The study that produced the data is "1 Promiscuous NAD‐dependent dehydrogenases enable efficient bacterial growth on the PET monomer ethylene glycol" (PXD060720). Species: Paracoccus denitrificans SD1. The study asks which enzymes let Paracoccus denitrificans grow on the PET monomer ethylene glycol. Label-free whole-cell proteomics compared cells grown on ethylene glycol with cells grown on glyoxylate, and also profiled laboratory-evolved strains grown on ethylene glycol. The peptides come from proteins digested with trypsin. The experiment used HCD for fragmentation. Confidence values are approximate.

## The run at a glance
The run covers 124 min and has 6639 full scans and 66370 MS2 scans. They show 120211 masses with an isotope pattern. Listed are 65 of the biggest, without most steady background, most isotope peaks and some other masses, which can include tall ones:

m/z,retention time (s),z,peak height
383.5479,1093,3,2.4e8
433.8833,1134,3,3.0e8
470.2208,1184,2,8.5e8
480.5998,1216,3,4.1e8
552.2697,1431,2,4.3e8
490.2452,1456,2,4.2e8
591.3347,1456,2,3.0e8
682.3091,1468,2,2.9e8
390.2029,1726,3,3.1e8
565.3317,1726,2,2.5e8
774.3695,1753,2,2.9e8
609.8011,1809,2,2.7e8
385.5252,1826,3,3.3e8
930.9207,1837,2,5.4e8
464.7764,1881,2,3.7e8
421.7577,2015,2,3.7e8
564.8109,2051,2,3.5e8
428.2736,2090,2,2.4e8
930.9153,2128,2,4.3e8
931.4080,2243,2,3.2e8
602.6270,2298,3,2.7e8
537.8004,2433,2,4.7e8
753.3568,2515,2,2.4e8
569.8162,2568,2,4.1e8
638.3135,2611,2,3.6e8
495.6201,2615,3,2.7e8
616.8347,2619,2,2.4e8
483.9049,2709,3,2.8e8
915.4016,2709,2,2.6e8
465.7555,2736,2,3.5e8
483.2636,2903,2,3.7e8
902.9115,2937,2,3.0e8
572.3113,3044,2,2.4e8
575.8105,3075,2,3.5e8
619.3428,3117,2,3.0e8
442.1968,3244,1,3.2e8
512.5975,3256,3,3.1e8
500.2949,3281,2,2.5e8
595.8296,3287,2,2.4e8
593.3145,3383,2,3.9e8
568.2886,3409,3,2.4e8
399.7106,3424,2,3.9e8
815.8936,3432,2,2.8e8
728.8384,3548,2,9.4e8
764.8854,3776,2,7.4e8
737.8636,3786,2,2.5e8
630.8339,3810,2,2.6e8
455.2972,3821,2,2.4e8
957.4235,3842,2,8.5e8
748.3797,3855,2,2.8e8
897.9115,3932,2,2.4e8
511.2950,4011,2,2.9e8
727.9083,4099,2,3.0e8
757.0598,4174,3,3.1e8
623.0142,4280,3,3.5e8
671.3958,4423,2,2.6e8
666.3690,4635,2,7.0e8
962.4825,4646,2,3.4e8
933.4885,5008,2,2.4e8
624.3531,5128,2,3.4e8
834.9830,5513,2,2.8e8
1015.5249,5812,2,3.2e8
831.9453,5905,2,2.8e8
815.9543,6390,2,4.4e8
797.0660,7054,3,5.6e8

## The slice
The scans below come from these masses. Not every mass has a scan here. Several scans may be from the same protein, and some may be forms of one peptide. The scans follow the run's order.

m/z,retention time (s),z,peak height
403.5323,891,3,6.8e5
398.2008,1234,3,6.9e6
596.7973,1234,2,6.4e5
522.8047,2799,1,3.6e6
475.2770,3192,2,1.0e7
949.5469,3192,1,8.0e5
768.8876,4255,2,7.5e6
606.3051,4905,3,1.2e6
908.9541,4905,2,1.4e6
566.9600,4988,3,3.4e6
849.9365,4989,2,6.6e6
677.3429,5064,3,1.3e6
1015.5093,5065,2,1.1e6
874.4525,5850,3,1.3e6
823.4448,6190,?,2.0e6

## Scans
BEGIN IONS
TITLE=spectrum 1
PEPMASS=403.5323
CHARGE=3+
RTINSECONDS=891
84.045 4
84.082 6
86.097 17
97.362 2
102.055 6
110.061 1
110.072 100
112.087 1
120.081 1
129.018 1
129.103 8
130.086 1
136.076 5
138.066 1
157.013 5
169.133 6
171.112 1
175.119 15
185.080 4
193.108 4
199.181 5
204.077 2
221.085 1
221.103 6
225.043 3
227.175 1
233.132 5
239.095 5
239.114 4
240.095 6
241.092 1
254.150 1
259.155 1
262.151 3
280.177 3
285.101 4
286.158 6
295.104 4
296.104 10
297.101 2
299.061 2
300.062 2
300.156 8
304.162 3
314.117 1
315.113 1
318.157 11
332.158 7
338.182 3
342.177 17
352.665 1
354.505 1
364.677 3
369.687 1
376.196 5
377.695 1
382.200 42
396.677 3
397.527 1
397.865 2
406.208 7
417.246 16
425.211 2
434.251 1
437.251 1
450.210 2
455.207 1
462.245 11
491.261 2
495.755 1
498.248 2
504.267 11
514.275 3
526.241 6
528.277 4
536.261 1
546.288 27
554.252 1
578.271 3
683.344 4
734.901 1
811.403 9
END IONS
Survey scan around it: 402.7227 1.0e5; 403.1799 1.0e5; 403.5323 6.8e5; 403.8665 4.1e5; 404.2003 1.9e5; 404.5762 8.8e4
Sequence: HM(ox)IGAHELER
Certainty: confident, 99%
Competing matches: n/a
Protein: D-isomer specific 2-hydroxyacid dehydrogenase, NAD-binding protein (Pden_2196, A1B444)
Fragment ions: y_1 (175.119); y_2 (304.162); y_3 (417.246); y_4 (546.288); y_5 (683.344); y_5++ (342.177); y_6++ (377.695); y_7 (811.403); y_7++ (406.208); y_9++ (536.261); b_2 (285.101); b_4 (455.207); b_5 (526.241); b_6++ (332.158); b_7++ (396.677); y_4-H2O (528.277); y_9-CH4SO++ (504.267); b_2-CH4SO (221.103); b_5-CH4SO (462.245); a_5 (498.248); precursor-CH4SO+++ (382.200); precursor-H2O+++ (397.527); internal IG (171.112); immonium E-H2O (84.045); immonium L/I (86.097); immonium E (102.055); immonium H (110.072); immonium R-NH3 (112.087); precursor-H2O+++ iso1 (397.865)

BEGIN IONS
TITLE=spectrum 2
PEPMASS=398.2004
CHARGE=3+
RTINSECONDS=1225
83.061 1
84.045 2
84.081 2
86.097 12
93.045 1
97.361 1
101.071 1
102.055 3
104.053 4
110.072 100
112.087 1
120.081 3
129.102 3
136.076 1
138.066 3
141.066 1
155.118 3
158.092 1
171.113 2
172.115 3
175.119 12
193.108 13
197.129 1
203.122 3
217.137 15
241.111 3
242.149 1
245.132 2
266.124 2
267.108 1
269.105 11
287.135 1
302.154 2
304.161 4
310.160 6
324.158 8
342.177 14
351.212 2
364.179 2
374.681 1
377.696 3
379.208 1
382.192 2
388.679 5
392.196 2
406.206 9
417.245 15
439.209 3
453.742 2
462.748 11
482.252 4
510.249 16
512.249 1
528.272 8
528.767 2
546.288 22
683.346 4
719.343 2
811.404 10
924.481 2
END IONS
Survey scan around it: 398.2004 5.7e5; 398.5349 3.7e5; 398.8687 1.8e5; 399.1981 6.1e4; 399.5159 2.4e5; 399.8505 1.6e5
Relative to scan 1, the neutral mass is about 16.00 Da lighter. The peaks in common include scan 1's y_2, y_3, y_4, y_5, y_5++, y_6++, y_7 and y_7++. Shifted by that mass, divided by the ion's charge: scan 1's b_2 to 269.105, b_4 to 439.209, b_5 to 510.249, b_6++ to 324.158, b_7++ to 388.679.
Sequence: HMIGAHELER
Certainty: confident, 99%
Competing matches: n/a
Protein: D-isomer specific 2-hydroxyacid dehydrogenase, NAD-binding protein (Pden_2196, A1B444)
Fragment ions: y_1 (175.119); y_2 (304.161); y_3 (417.245); y_4 (546.288); y_5 (683.346); y_5++ (342.177); y_6++ (377.696); y_7 (811.404); y_7++ (406.206); y_8 (924.481); y_8++ (462.748); y_9++ (528.272); b_2 (269.105); b_3 (382.192); b_4 (439.209); b_5 (510.249); b_6++ (324.158); b_7++ (388.679); y_1-NH3 (158.092); y_2-NH3 (287.135); y_8-H2O++ (453.742); b_3-H2O (364.179); a_2 (241.111); a_5 (482.252); precursor-H2O+++ (392.196); internal IG (171.113); internal MI-CO (217.137); internal IGA (242.149); internal MI (245.132); internal GAH (266.124); internal HE (267.108); internal MIG (302.154); internal IGAH (379.208); immonium E-H2O (84.045); immonium L/I (86.097); immonium E (102.055); immonium M (104.053); immonium H (110.072); immonium R-NH3 (112.087)

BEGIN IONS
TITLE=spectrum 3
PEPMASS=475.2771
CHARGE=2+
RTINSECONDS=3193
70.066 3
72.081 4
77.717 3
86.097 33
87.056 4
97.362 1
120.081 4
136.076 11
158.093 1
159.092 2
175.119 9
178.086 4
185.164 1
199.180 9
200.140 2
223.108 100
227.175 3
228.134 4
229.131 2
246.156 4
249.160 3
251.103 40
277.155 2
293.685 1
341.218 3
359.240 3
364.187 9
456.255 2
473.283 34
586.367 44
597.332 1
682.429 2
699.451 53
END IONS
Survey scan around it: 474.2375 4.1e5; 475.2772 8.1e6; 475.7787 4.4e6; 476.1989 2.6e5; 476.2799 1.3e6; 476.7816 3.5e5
Sequence: SYLINIAR
Certainty: confident, 99%
Competing matches: n/a
Protein: D-isomer specific 2-hydroxyacid dehydrogenase, NAD-binding protein (Pden_2196, A1B444)
Fragment ions: y_1 (175.119); y_2 (246.156); y_3 (359.240); y_4 (473.283); y_5 (586.367); y_5++ (293.685); y_6 (699.451); b_2 (251.103); b_3 (364.187); y_1-NH3 (158.093); y_2-NH3 (229.131); y_4-NH3 (456.255); y_6-NH3 (682.429); a_2 (223.108); internal LI-CO (199.180); internal IN-CO (200.140); internal LI (227.175); internal IN (228.134); internal YL-CO (249.160); internal YL (277.155); internal LIN (341.218); immonium L/I (86.097); immonium N (87.056); immonium Y (136.076)

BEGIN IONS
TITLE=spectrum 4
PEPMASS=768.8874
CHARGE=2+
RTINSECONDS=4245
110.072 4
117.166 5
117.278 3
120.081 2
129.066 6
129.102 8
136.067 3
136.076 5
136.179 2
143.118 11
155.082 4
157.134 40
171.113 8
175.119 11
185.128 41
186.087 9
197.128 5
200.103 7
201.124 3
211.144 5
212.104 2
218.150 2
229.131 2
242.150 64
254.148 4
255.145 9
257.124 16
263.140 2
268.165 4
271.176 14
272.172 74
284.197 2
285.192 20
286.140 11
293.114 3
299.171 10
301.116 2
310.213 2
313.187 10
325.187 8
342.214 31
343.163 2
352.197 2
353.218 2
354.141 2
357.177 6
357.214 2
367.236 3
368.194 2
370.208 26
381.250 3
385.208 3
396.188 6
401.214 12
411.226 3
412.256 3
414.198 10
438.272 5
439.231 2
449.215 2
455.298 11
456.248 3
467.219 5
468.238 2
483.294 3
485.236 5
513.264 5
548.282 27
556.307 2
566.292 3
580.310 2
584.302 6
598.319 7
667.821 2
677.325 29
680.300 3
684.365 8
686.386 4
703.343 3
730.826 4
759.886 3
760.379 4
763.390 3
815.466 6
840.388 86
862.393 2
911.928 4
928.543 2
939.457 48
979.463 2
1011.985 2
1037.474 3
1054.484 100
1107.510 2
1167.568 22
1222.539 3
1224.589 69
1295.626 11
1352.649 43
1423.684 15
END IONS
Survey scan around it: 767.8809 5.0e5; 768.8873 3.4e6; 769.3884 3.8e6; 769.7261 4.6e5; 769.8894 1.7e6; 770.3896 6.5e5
Sequence: IAGAGLDVYEFEPR
Certainty: confident, 99%
Competing matches: n/a
Protein: D-isomer specific 2-hydroxyacid dehydrogenase, NAD-binding protein (Pden_2196, A1B444)
Fragment ions: y_1 (175.119); y_2 (272.172); y_3 (401.214); y_4 (548.282); y_5 (677.325); y_6 (840.388); y_7 (939.457); y_8 (1054.484); y_9 (1167.568); y_10 (1224.589); y_11 (1295.626); y_12 (1352.649); y_13 (1423.684); b_2 (185.128); b_3 (242.150); b_4 (313.187); b_5 (370.208); b_6 (483.294); b_7 (598.319); y_2-NH3 (255.145); y_12-H2O++ (667.821); y_13-H2O++ (703.343); b_5-H2O (352.197); b_7-H2O (580.310); a_2 (157.134); a_4 (285.192); a_5 (342.214); a_6 (455.298); precursor-H2O++ (759.886); precursor-NH3++ (760.379); internal AG (129.066); internal GL-CO (143.118); internal GL (171.113); internal GAG (186.087); internal AGA (200.103); internal AGAG (257.124); internal VY (263.140); internal GLD (286.140); internal YE (293.114); internal GAGL (299.171); internal AGLD (357.177); internal GLDV (385.208); immonium F (120.081); immonium Y (136.076)

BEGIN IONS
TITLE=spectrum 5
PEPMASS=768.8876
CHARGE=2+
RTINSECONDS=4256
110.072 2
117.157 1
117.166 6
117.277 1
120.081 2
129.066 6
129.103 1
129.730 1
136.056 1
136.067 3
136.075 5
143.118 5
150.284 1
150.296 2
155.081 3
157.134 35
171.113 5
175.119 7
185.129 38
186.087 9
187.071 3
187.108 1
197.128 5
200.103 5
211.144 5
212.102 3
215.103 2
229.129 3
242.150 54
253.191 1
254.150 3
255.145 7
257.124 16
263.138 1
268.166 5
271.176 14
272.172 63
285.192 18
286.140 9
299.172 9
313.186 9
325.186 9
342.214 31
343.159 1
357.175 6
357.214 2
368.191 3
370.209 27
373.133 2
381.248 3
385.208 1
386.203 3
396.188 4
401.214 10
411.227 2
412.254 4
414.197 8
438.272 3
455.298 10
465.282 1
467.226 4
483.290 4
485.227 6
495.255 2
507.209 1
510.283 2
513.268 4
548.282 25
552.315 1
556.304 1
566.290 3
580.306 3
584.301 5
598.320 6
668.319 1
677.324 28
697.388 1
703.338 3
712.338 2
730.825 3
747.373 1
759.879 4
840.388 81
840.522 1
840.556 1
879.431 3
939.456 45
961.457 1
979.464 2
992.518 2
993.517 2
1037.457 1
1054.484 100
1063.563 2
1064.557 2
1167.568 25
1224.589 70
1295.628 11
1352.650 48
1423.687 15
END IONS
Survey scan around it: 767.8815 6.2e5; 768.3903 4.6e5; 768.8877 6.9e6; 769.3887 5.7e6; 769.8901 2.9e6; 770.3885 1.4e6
Same precursor as scan 4 and at about the same time. Shared peaks include that scan's y_6, y_7, y_8, y_9, y_10, y_11, y_12 and y_13.
Sequence: IAGAGLDVYEFEPR
Certainty: confident, 99%
Competing matches: n/a
Protein: D-isomer specific 2-hydroxyacid dehydrogenase, NAD-binding protein (Pden_2196, A1B444)
Fragment ions: y_1 (175.119); y_2 (272.172); y_3 (401.214); y_4 (548.282); y_5 (677.324); y_6 (840.388); y_7 (939.456); y_8 (1054.484); y_9 (1167.568); y_10 (1224.589); y_11 (1295.628); y_12 (1352.650); y_13 (1423.687); b_2 (185.129); b_3 (242.150); b_4 (313.186); b_5 (370.209); b_6 (483.290); b_7 (598.320); b_8 (697.388); y_2-NH3 (255.145); y_8-NH3 (1037.457); y_12-NH3++ (668.319); y_13-H2O++ (703.338); b_6-H2O (465.282); b_7-H2O (580.306); a_2 (157.134); a_4 (285.192); a_5 (342.214); a_6 (455.298); precursor-H2O++ (759.879); internal AG (129.066); internal GL-CO (143.118); internal GL (171.113); internal GAG (186.087); internal DV-CO (187.108); internal AGA (200.103); internal DV (215.103); internal AGAG (257.124); internal VY (263.138); internal GLD (286.140); internal GAGL (299.172); internal AGLD (357.175); internal GLDV (385.208); internal DVYE (507.209); immonium F (120.081); immonium Y (136.075)

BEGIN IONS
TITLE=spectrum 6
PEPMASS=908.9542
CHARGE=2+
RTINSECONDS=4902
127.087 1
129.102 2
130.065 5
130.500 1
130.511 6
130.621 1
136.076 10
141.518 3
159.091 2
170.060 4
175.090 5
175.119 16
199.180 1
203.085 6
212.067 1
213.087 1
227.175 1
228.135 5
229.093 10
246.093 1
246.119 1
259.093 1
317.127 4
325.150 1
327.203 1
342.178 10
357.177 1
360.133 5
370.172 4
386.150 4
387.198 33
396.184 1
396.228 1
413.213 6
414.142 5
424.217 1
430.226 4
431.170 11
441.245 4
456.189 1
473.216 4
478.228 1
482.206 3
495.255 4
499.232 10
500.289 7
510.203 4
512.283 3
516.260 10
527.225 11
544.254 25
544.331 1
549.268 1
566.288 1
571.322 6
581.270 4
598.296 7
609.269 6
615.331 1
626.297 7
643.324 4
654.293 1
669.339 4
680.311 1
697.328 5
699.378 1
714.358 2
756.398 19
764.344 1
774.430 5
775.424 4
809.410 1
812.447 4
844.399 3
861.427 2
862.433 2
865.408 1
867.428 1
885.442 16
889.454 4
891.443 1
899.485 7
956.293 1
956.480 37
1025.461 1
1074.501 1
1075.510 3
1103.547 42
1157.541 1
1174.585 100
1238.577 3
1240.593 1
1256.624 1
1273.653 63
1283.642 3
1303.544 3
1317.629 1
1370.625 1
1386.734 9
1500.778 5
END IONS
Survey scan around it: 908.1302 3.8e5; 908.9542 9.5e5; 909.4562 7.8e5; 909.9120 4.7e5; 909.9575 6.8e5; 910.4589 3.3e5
Sequence: AMNNLVAFAEGQALPDR
Certainty: confident, 99%
Competing matches: n/a
Protein: D-isomer specific 2-hydroxyacid dehydrogenase, NAD-binding protein (Pden_2196, A1B444)
Fragment ions: y_1 (175.119); y_3 (387.198); y_5 (571.322); y_6 (699.378); y_7 (756.398); y_8 (885.442); y_9 (956.480); y_10 (1103.547); y_11 (1174.585); y_12 (1273.653); y_13 (1386.734); y_14 (1500.778); b_2 (203.085); b_3 (317.127); b_4 (431.170); b_5 (544.254); b_6 (643.324); b_7 (714.358); b_8 (861.427); b_13 (1317.629); y_3-NH3 (370.172); y_8-H2O (867.428); y_12-NH3 (1256.624); b_4-NH3 (414.142); b_5-NH3 (527.225); b_6-NH3 (626.297); b_7-NH3 (697.328); b_8-NH3 (844.399); a_2 (175.090); a_5 (516.260); a_6 (615.331); internal PD (213.087); internal NL (228.135); internal NN (229.093); internal MN (246.093); internal NLV (327.203); internal NNL (342.178); internal MNN (360.133); internal NNLV (441.245); internal MNNL (473.216); b_8 iso1 (862.433)

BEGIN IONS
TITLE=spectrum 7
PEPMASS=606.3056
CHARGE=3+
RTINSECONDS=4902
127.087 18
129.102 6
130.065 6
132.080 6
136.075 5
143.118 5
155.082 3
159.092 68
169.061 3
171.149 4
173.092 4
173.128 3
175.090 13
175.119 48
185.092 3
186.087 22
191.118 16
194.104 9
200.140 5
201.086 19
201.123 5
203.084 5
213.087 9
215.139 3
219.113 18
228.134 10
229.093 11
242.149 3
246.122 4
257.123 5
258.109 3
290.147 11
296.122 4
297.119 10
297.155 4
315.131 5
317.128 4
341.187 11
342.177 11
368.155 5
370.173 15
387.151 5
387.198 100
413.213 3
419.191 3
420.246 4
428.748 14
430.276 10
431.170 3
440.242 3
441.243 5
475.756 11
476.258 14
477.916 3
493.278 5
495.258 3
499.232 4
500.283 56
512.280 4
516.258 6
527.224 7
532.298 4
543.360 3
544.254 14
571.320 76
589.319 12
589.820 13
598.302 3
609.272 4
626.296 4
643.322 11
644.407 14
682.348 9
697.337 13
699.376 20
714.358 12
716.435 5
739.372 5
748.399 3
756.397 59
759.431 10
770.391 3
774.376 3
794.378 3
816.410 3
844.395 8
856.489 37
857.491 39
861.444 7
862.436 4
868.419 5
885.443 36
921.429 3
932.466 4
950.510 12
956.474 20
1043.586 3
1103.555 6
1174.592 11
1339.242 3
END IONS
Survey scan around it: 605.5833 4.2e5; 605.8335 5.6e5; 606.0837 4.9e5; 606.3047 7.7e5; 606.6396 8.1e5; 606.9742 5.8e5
Same neutral mass as scan 6, in a different charge state and at about the same time. Recurring here: scan 6's y_3, y_5, y_6, y_7, y_8, y_9, y_10 and y_11.
Sequence: AMNNLVAFAEGQALPDR
Certainty: confident, 99%
Competing matches: n/a
Protein: D-isomer specific 2-hydroxyacid dehydrogenase, NAD-binding protein (Pden_2196, A1B444)
Fragment ions: y_1 (175.119); y_2 (290.147); y_3 (387.198); y_3++ (194.104); y_4 (500.283); y_5 (571.320); y_6 (699.376); y_7 (756.397); y_8 (885.443); y_9 (956.474); y_10 (1103.555); y_11 (1174.592); b_2 (203.084); b_3 (317.128); b_4 (431.170); b_5 (544.254); b_6 (643.322); b_7 (714.358); b_9 (932.466); y_3-NH3 (370.173); y_6-NH3 (682.348); y_6-H2O++ (341.187); y_7-NH3 (739.372); y_8-NH3 (868.419); b_5-NH3 (527.224); b_6-NH3 (626.296); b_7-NH3 (697.337); b_8-NH3 (844.395); a_2 (175.090); a_5 (516.258); internal AE-CO (173.092); internal PD-CO (185.092); internal GQ (186.087); internal AF-CO (191.118); internal NL-CO (200.140); internal AE (201.086); internal PD (213.087); internal AF (219.113); internal NL (228.134); internal NN (229.093); internal GQA (257.123); internal AEG (258.109); internal EGQ-H2O (297.119); internal EGQ (315.131); internal NNL (342.177); internal AFAE (419.191); internal NNLV (441.243)
Looks chimeric with: KLDHTVAGGAINLSWPDTLGVVR, 4+, precursor 605.58. Ions: y_4 (430.276); y_5 (543.360); y_6 (644.407); y_7 (759.431); y_8 (856.489); b_10 (950.510)

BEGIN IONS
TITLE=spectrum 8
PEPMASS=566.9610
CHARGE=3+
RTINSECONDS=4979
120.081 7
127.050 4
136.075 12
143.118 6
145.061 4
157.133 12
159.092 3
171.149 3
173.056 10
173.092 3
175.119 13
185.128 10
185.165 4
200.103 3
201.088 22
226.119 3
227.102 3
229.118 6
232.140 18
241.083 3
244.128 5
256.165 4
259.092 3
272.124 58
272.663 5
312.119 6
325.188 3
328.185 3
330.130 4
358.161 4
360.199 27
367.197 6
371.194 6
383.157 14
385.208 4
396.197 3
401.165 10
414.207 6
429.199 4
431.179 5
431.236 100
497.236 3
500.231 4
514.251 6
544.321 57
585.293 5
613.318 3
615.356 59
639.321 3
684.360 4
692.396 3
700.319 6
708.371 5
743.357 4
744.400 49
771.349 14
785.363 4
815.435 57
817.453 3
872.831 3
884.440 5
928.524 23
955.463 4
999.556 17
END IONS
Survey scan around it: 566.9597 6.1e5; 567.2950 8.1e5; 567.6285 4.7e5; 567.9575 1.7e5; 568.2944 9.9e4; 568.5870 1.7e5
Sequence: GDVVEEAALAEALAQGR
Certainty: confident, 99%
Competing matches: n/a
Protein: D-isomer specific 2-hydroxyacid dehydrogenase, NAD-binding protein (Pden_2196, A1B444)
Fragment ions: y_1 (175.119); y_2 (232.140); y_3 (360.199); y_4 (431.236); y_5 (544.321); y_5++ (272.663); y_6 (615.356); y_7 (744.400); y_8 (815.435); y_9 (928.524); y_10 (999.556); b_2 (173.056); b_3 (272.124); b_4 (371.194); b_5 (500.231); b_7 (700.319); b_8 (771.349); b_9 (884.440); y_4-NH3 (414.207); a_2 (145.061); a_3 (244.128); a_8 (743.357); internal AL-CO (157.133); internal EA-CO (173.092); internal AL (185.128); internal AQ (200.103); internal EA (201.088); internal VE (229.118); internal EE-H2O (241.083); internal AAL (256.165); internal EE (259.092); internal EEA-H2O (312.119); internal VVE (328.185); internal EEA (330.130); internal VEE (358.161); internal EAAL (385.208); internal EEAA (401.165); internal VEEA (429.199)

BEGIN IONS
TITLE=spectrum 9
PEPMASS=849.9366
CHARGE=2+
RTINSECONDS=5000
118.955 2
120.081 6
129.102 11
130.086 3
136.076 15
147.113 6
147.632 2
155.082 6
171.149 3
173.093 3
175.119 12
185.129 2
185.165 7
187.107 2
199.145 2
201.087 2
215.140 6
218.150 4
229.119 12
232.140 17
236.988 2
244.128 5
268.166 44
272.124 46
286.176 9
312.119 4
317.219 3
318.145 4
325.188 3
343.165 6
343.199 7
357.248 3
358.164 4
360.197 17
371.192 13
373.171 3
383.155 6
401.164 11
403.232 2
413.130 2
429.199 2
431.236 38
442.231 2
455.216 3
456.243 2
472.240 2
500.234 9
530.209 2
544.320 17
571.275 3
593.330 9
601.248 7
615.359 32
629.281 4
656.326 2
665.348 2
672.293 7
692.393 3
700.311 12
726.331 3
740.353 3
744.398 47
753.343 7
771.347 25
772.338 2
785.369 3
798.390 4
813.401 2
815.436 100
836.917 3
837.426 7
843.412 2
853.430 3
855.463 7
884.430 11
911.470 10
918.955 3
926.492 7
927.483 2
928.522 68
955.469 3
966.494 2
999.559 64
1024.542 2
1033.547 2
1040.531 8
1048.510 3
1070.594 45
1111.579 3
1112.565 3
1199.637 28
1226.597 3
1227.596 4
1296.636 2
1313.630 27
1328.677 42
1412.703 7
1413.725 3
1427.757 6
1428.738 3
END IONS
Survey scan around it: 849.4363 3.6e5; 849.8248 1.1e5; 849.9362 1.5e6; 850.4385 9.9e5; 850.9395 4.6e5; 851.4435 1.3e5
Same neutral mass as scan 8, at another charge and at about the same time. Shared peaks include that scan's y_3, y_4, y_5, y_6, y_7, y_8, y_9 and y_10.
Sequence: GDVVEEAALAEALAQGR
Certainty: confident, 99%
Competing matches: n/a
Protein: D-isomer specific 2-hydroxyacid dehydrogenase, NAD-binding protein (Pden_2196, A1B444)
Fragment ions: y_1 (175.119); y_2 (232.140); y_3 (360.197); y_4 (431.236); y_5 (544.320); y_6 (615.359); y_7 (744.398); y_8 (815.436); y_9 (928.522); y_10 (999.559); y_11 (1070.594); y_12 (1199.637); y_13 (1328.677); y_14 (1427.757); b_3 (272.124); b_4 (371.192); b_5 (500.234); b_6 (629.281); b_7 (700.311); b_8 (771.347); b_9 (884.430); b_10 (955.469); y_13-NH3++ (656.326); b_8-H2O (753.343); a_3 (244.128); a_4 (343.199); a_5 (472.240); a_10 (927.483); internal VV-CO (171.149); internal EA-CO (173.093); internal AL (185.129); internal VV (199.145); internal EA (201.087); internal VE (229.119); internal EEAA (401.164); internal VEEA (429.199)

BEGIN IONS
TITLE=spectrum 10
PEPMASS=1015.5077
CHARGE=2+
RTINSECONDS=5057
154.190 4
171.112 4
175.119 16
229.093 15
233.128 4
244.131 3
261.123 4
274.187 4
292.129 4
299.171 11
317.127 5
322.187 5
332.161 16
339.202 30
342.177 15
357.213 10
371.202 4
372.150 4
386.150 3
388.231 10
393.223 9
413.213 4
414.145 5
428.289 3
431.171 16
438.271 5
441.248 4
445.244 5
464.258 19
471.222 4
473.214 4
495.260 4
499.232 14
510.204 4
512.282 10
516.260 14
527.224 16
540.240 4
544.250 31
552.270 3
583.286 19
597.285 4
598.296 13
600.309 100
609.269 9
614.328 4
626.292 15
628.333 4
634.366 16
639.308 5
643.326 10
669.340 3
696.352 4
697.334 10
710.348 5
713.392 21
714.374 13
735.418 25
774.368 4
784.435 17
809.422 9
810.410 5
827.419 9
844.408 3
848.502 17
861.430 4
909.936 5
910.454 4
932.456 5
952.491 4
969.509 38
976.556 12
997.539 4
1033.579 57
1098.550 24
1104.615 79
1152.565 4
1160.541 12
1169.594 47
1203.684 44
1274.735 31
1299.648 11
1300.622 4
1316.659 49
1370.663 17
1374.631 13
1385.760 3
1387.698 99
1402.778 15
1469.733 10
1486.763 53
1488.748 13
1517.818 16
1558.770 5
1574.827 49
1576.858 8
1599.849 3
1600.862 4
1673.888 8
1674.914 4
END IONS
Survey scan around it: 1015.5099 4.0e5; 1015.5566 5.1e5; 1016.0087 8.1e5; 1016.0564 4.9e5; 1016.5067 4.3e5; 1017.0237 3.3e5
Compared with scan 7, this peptide measures about 213.11 Da heavier. Shared peaks include scan 7's b_3, b_4, b_5, b_6 and b_9. Moved by the same mass: scan 7's y_1 to 388.231 (y_3 here), y_3 to 600.309 (y_5 here), y_4 to 713.392 (y_6 here), y_5 to 784.435 (y_7 here), y_7 to 969.509 (y_9 here).
Sequence: AMNNLVAFAEGQALPDRVN
Certainty: confident, 99%
Competing matches: n/a
Protein: D-isomer specific 2-hydroxyacid dehydrogenase, NAD-binding protein (Pden_2196, A1B444)
Fragment ions: y_3 (388.231); y_5 (600.309); y_6 (713.392); y_7 (784.435); y_9 (969.509); y_10 (1098.550); y_11 (1169.594); y_12 (1316.659); y_13 (1387.698); y_14 (1486.763); y_15 (1599.849); b_3 (317.127); b_4 (431.171); b_5 (544.250); b_6 (643.326); b_8 (861.430); b_9 (932.456); y_3-NH3 (371.202); y_5-NH3 (583.286); y_9-NH3 (952.491); y_11-NH3 (1152.565); y_12-NH3 (1299.648); y_13-NH3 (1370.663); y_14-NH3 (1469.733); b_4-NH3 (414.145); b_5-NH3 (527.224); b_6-NH3 (626.292); b_7-H2O (696.352); b_7-NH3 (697.334); b_8-NH3 (844.408); a_5 (516.260); internal NN (229.093); internal NNL (342.177); internal NNLV (441.248); y_15 iso1 (1600.862)
Looks chimeric with: LGVSVGDQAVAGQITGIAAFR, 2+, precursor 1015.56. Ions: b_2 (171.112); y_1 (175.119); y_2 (322.187); b_4 (357.213); y_3 (393.223); y_4 (464.258); b_7 (628.333); y_6 (634.366); y_7 (735.418); y_8 (848.502); y_9 (976.556); y_10 (1033.579); y_11 (1104.615); y_12 (1203.684); y_14 (1402.778); y_16 (1574.827); y_17 (1673.888)

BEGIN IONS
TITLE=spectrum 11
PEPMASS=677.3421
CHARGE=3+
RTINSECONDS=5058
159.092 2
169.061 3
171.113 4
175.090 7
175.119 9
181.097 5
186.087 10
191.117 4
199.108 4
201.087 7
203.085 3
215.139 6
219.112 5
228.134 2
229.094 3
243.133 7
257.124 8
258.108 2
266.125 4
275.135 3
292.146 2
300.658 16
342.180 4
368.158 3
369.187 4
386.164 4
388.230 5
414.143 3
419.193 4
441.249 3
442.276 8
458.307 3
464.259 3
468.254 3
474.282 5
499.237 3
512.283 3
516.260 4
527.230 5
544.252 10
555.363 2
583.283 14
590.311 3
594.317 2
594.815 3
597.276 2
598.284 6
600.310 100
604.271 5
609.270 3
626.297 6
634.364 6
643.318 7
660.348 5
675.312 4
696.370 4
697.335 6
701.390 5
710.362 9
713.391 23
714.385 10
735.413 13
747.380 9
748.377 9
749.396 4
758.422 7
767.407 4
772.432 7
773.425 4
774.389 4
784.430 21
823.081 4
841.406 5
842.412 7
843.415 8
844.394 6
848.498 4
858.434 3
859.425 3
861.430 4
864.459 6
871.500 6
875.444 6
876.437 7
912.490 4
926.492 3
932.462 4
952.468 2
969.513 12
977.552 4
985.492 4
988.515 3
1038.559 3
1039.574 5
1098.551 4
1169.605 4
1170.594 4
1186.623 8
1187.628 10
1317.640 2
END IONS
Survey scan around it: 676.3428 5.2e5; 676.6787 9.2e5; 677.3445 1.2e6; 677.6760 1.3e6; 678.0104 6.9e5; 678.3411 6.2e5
Same neutral mass as scan 10, at another charge and at about the same time. Shared peaks include scan 10's b_9, y_3, y_5, y_6, y_7, y_9, y_10 and y_11.
Sequence: AMNNLVAFAEGQALPDRVN
Certainty: confident, 99%
Competing matches: n/a
Protein: D-isomer specific 2-hydroxyacid dehydrogenase, NAD-binding protein (Pden_2196, A1B444)
Fragment ions: y_3 (388.230); y_5 (600.310); y_5++ (300.658); y_6 (713.391); y_7 (784.430); y_8 (912.490); y_9 (969.513); y_10 (1098.551); y_11 (1169.605); b_2 (203.085); b_5 (544.252); b_6 (643.318); b_8 (861.430); b_9 (932.462); b_13 (1317.640); y_5-NH3 (583.283); y_5-NH3++ (292.146); y_6-NH3 (696.370); y_7-NH3 (767.407); y_9-NH3 (952.468); b_4-NH3 (414.143); b_5-NH3 (527.230); b_6-NH3 (626.297); b_7-NH3 (697.335); b_8-H2O (843.415); b_8-NH3 (844.394); a_2 (175.090); a_5 (516.260); internal VA (171.113); internal GQ (186.087); internal AF-CO (191.117); internal AE (201.087); internal AF (219.112); internal NL (228.134); internal NN (229.094); internal GQA (257.124); internal AEG (258.108); internal NNL (342.180); internal PDR (369.187); internal AEGQ (386.164); internal AFAE (419.193); internal PDRV (468.254)

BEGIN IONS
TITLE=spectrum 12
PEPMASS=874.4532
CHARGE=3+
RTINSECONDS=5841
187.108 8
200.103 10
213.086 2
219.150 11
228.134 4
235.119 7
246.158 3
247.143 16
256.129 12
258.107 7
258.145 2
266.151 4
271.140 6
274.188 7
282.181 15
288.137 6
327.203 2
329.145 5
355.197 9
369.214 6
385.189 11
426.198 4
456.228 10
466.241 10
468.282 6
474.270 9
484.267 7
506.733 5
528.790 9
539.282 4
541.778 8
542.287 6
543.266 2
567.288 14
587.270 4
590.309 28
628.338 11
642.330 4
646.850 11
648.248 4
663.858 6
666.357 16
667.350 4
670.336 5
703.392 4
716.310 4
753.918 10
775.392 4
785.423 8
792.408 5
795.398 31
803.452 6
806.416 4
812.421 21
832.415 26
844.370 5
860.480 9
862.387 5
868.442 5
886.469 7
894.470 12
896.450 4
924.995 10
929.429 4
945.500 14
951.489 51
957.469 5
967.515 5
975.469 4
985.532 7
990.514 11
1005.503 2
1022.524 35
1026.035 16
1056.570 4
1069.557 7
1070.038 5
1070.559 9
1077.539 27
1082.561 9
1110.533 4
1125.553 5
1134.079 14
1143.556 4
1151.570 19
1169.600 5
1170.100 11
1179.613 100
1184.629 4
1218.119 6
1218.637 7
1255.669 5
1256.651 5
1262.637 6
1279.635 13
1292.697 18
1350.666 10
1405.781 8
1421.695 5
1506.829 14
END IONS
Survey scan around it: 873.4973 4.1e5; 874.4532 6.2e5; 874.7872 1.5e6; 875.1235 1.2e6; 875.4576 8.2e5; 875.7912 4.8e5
Sequence: VSPALCAMENVTLLPHLGTAAEEVR
Certainty: probable, 90%
Competing matches: n/a
Protein: D-isomer specific 2-hydroxyacid dehydrogenase, NAD-binding protein (Pden_2196, A1B444)
Fragment ions: y_2 (274.188); y_7 (775.392); y_8 (832.415); y_9 (945.500); y_10 (1082.561); y_10++ (541.778); y_11 (1179.613); y_11++ (590.309); y_12 (1292.697); y_12++ (646.850); y_13 (1405.781); y_13++ (703.392); y_14 (1506.829); y_14++ (753.918); y_15++ (803.452); y_16++ (860.480); y_17++ (924.995); y_18++ (990.514); y_19++ (1026.035); y_20++ (1077.539); y_21++ (1134.079); y_22++ (1169.600); y_23++ (1218.119); y_23+++ (812.421); b_2 (187.108); b_4 (355.197); b_5 (468.282); b_7 (642.330); b_3-H2O (266.151); b_17-H2O++ (886.469); a_4 (327.203); precursor-H2O+++ (868.442); internal PH (235.119); internal SPA (256.129); internal PAL (282.181); internal ALC (288.137); internal SPAL (369.214); internal PALC (385.189); internal PALCA (456.228); internal PALCAM (587.270); y_22++ iso1 (1170.100)

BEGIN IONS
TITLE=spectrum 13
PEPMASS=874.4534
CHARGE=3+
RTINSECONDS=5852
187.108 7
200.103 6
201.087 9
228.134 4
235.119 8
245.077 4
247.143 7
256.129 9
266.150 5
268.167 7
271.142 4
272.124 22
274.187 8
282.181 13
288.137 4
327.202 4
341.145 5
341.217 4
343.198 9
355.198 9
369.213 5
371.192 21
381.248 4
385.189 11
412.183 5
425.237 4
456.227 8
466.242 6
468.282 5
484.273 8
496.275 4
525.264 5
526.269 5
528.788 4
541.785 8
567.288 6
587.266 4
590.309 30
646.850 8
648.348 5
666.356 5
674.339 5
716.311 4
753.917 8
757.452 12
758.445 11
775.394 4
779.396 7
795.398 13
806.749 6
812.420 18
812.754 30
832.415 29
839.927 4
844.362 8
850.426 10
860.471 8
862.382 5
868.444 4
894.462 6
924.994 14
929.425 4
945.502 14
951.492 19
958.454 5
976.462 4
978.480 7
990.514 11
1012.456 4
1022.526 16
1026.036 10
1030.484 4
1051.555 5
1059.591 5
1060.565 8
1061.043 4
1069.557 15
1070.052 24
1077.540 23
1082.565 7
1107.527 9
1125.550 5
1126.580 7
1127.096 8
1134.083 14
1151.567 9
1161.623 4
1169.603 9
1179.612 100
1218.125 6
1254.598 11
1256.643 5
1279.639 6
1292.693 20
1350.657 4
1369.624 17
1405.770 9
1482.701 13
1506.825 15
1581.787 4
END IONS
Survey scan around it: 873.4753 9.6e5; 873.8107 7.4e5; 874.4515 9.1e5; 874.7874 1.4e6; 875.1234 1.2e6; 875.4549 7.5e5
The same precursor as scan 12 and at about the same time. The peaks in common include that scan's y_17++, y_18++, y_19++, y_20++, y_21++, y_22++, y_23++ and y_23+++.
Sequence: VSPALCAMENVTLLPHLGTAAEEVR
Certainty: probable, 90%
Competing matches: n/a
Protein: D-isomer specific 2-hydroxyacid dehydrogenase, NAD-binding protein (Pden_2196, A1B444)
Fragment ions: y_2 (274.187); y_7 (775.394); y_8 (832.415); y_9 (945.502); y_10 (1082.565); y_10++ (541.785); y_11 (1179.612); y_11++ (590.309); y_12 (1292.693); y_12++ (646.850); y_13 (1405.770); y_14 (1506.825); y_14++ (753.917); y_16++ (860.471); y_17++ (924.994); y_18++ (990.514); y_19++ (1026.036); y_20++ (1077.540); y_21++ (1134.083); y_22++ (1169.603); y_23++ (1218.125); y_23+++ (812.420); b_2 (187.108); b_4 (355.198); b_5 (468.282); b_3-H2O (266.150); a_4 (327.202); precursor-H2O+++ (868.444); internal AE (201.087); internal PH (235.119); internal SPA (256.129); internal AAE (272.124); internal PAL (282.181); internal ALC (288.137); internal LGTA (343.198); internal SPAL (369.213); internal PALC (385.189); internal PALCA (456.227); internal PALCAM (587.266); y_23+++ iso1 (812.754)
Looks chimeric with: APVLDFEQAMMTGLAR, 2+, precursor 875.44. Ions: b_3 (268.167); b_4 (381.248); b_5 (496.275); y_6 (648.348); y_8 (850.426); y_9 (978.480); y_10 (1107.527); y_11 (1254.598); y_12 (1369.624); y_13 (1482.701)

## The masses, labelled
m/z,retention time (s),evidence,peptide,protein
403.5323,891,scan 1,HM(ox)IGAHELER,"D-isomer specific 2-hydroxyacid dehydrogenase, NAD-binding protein (A1B444)"
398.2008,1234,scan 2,HMIGAHELER,"D-isomer specific 2-hydroxyacid dehydrogenase, NAD-binding protein (A1B444)"
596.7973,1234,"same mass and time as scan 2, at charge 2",HMIGAHELER,"D-isomer specific 2-hydroxyacid dehydrogenase, NAD-binding protein (A1B444)"
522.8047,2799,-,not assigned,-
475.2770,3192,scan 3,SYLINIAR,"D-isomer specific 2-hydroxyacid dehydrogenase, NAD-binding protein (A1B444)"
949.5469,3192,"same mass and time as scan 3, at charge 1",SYLINIAR,"D-isomer specific 2-hydroxyacid dehydrogenase, NAD-binding protein (A1B444)"
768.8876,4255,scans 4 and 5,IAGAGLDVYEFEPR,"D-isomer specific 2-hydroxyacid dehydrogenase, NAD-binding protein (A1B444)"
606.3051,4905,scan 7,AMNNLVAFAEGQALPDR,"D-isomer specific 2-hydroxyacid dehydrogenase, NAD-binding protein (A1B444)"
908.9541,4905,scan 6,AMNNLVAFAEGQALPDR,"D-isomer specific 2-hydroxyacid dehydrogenase, NAD-binding protein (A1B444)"
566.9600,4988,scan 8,GDVVEEAALAEALAQGR,"D-isomer specific 2-hydroxyacid dehydrogenase, NAD-binding protein (A1B444)"
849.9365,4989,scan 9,GDVVEEAALAEALAQGR,"D-isomer specific 2-hydroxyacid dehydrogenase, NAD-binding protein (A1B444)"
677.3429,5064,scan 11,AMNNLVAFAEGQALPDRVN,"D-isomer specific 2-hydroxyacid dehydrogenase, NAD-binding protein (A1B444)"
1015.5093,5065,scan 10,AMNNLVAFAEGQALPDRVN,"D-isomer specific 2-hydroxyacid dehydrogenase, NAD-binding protein (A1B444)"
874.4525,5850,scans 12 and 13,VSPALCAMENVTLLPHLGTAAEEVR,"D-isomer specific 2-hydroxyacid dehydrogenase, NAD-binding protein (A1B444)"
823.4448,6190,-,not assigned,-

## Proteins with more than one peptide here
- Scans 1, 2, 3, 4, 5, 6, 7, 8, 9, 10, 11, 12 and 13: 7 peptides of D-isomer specific 2-hydroxyacid dehydrogenase, NAD-binding protein (Pden_2196, A1B444). These scans cover residues 214-223, 228-291 and 298-316 of its 316 residues.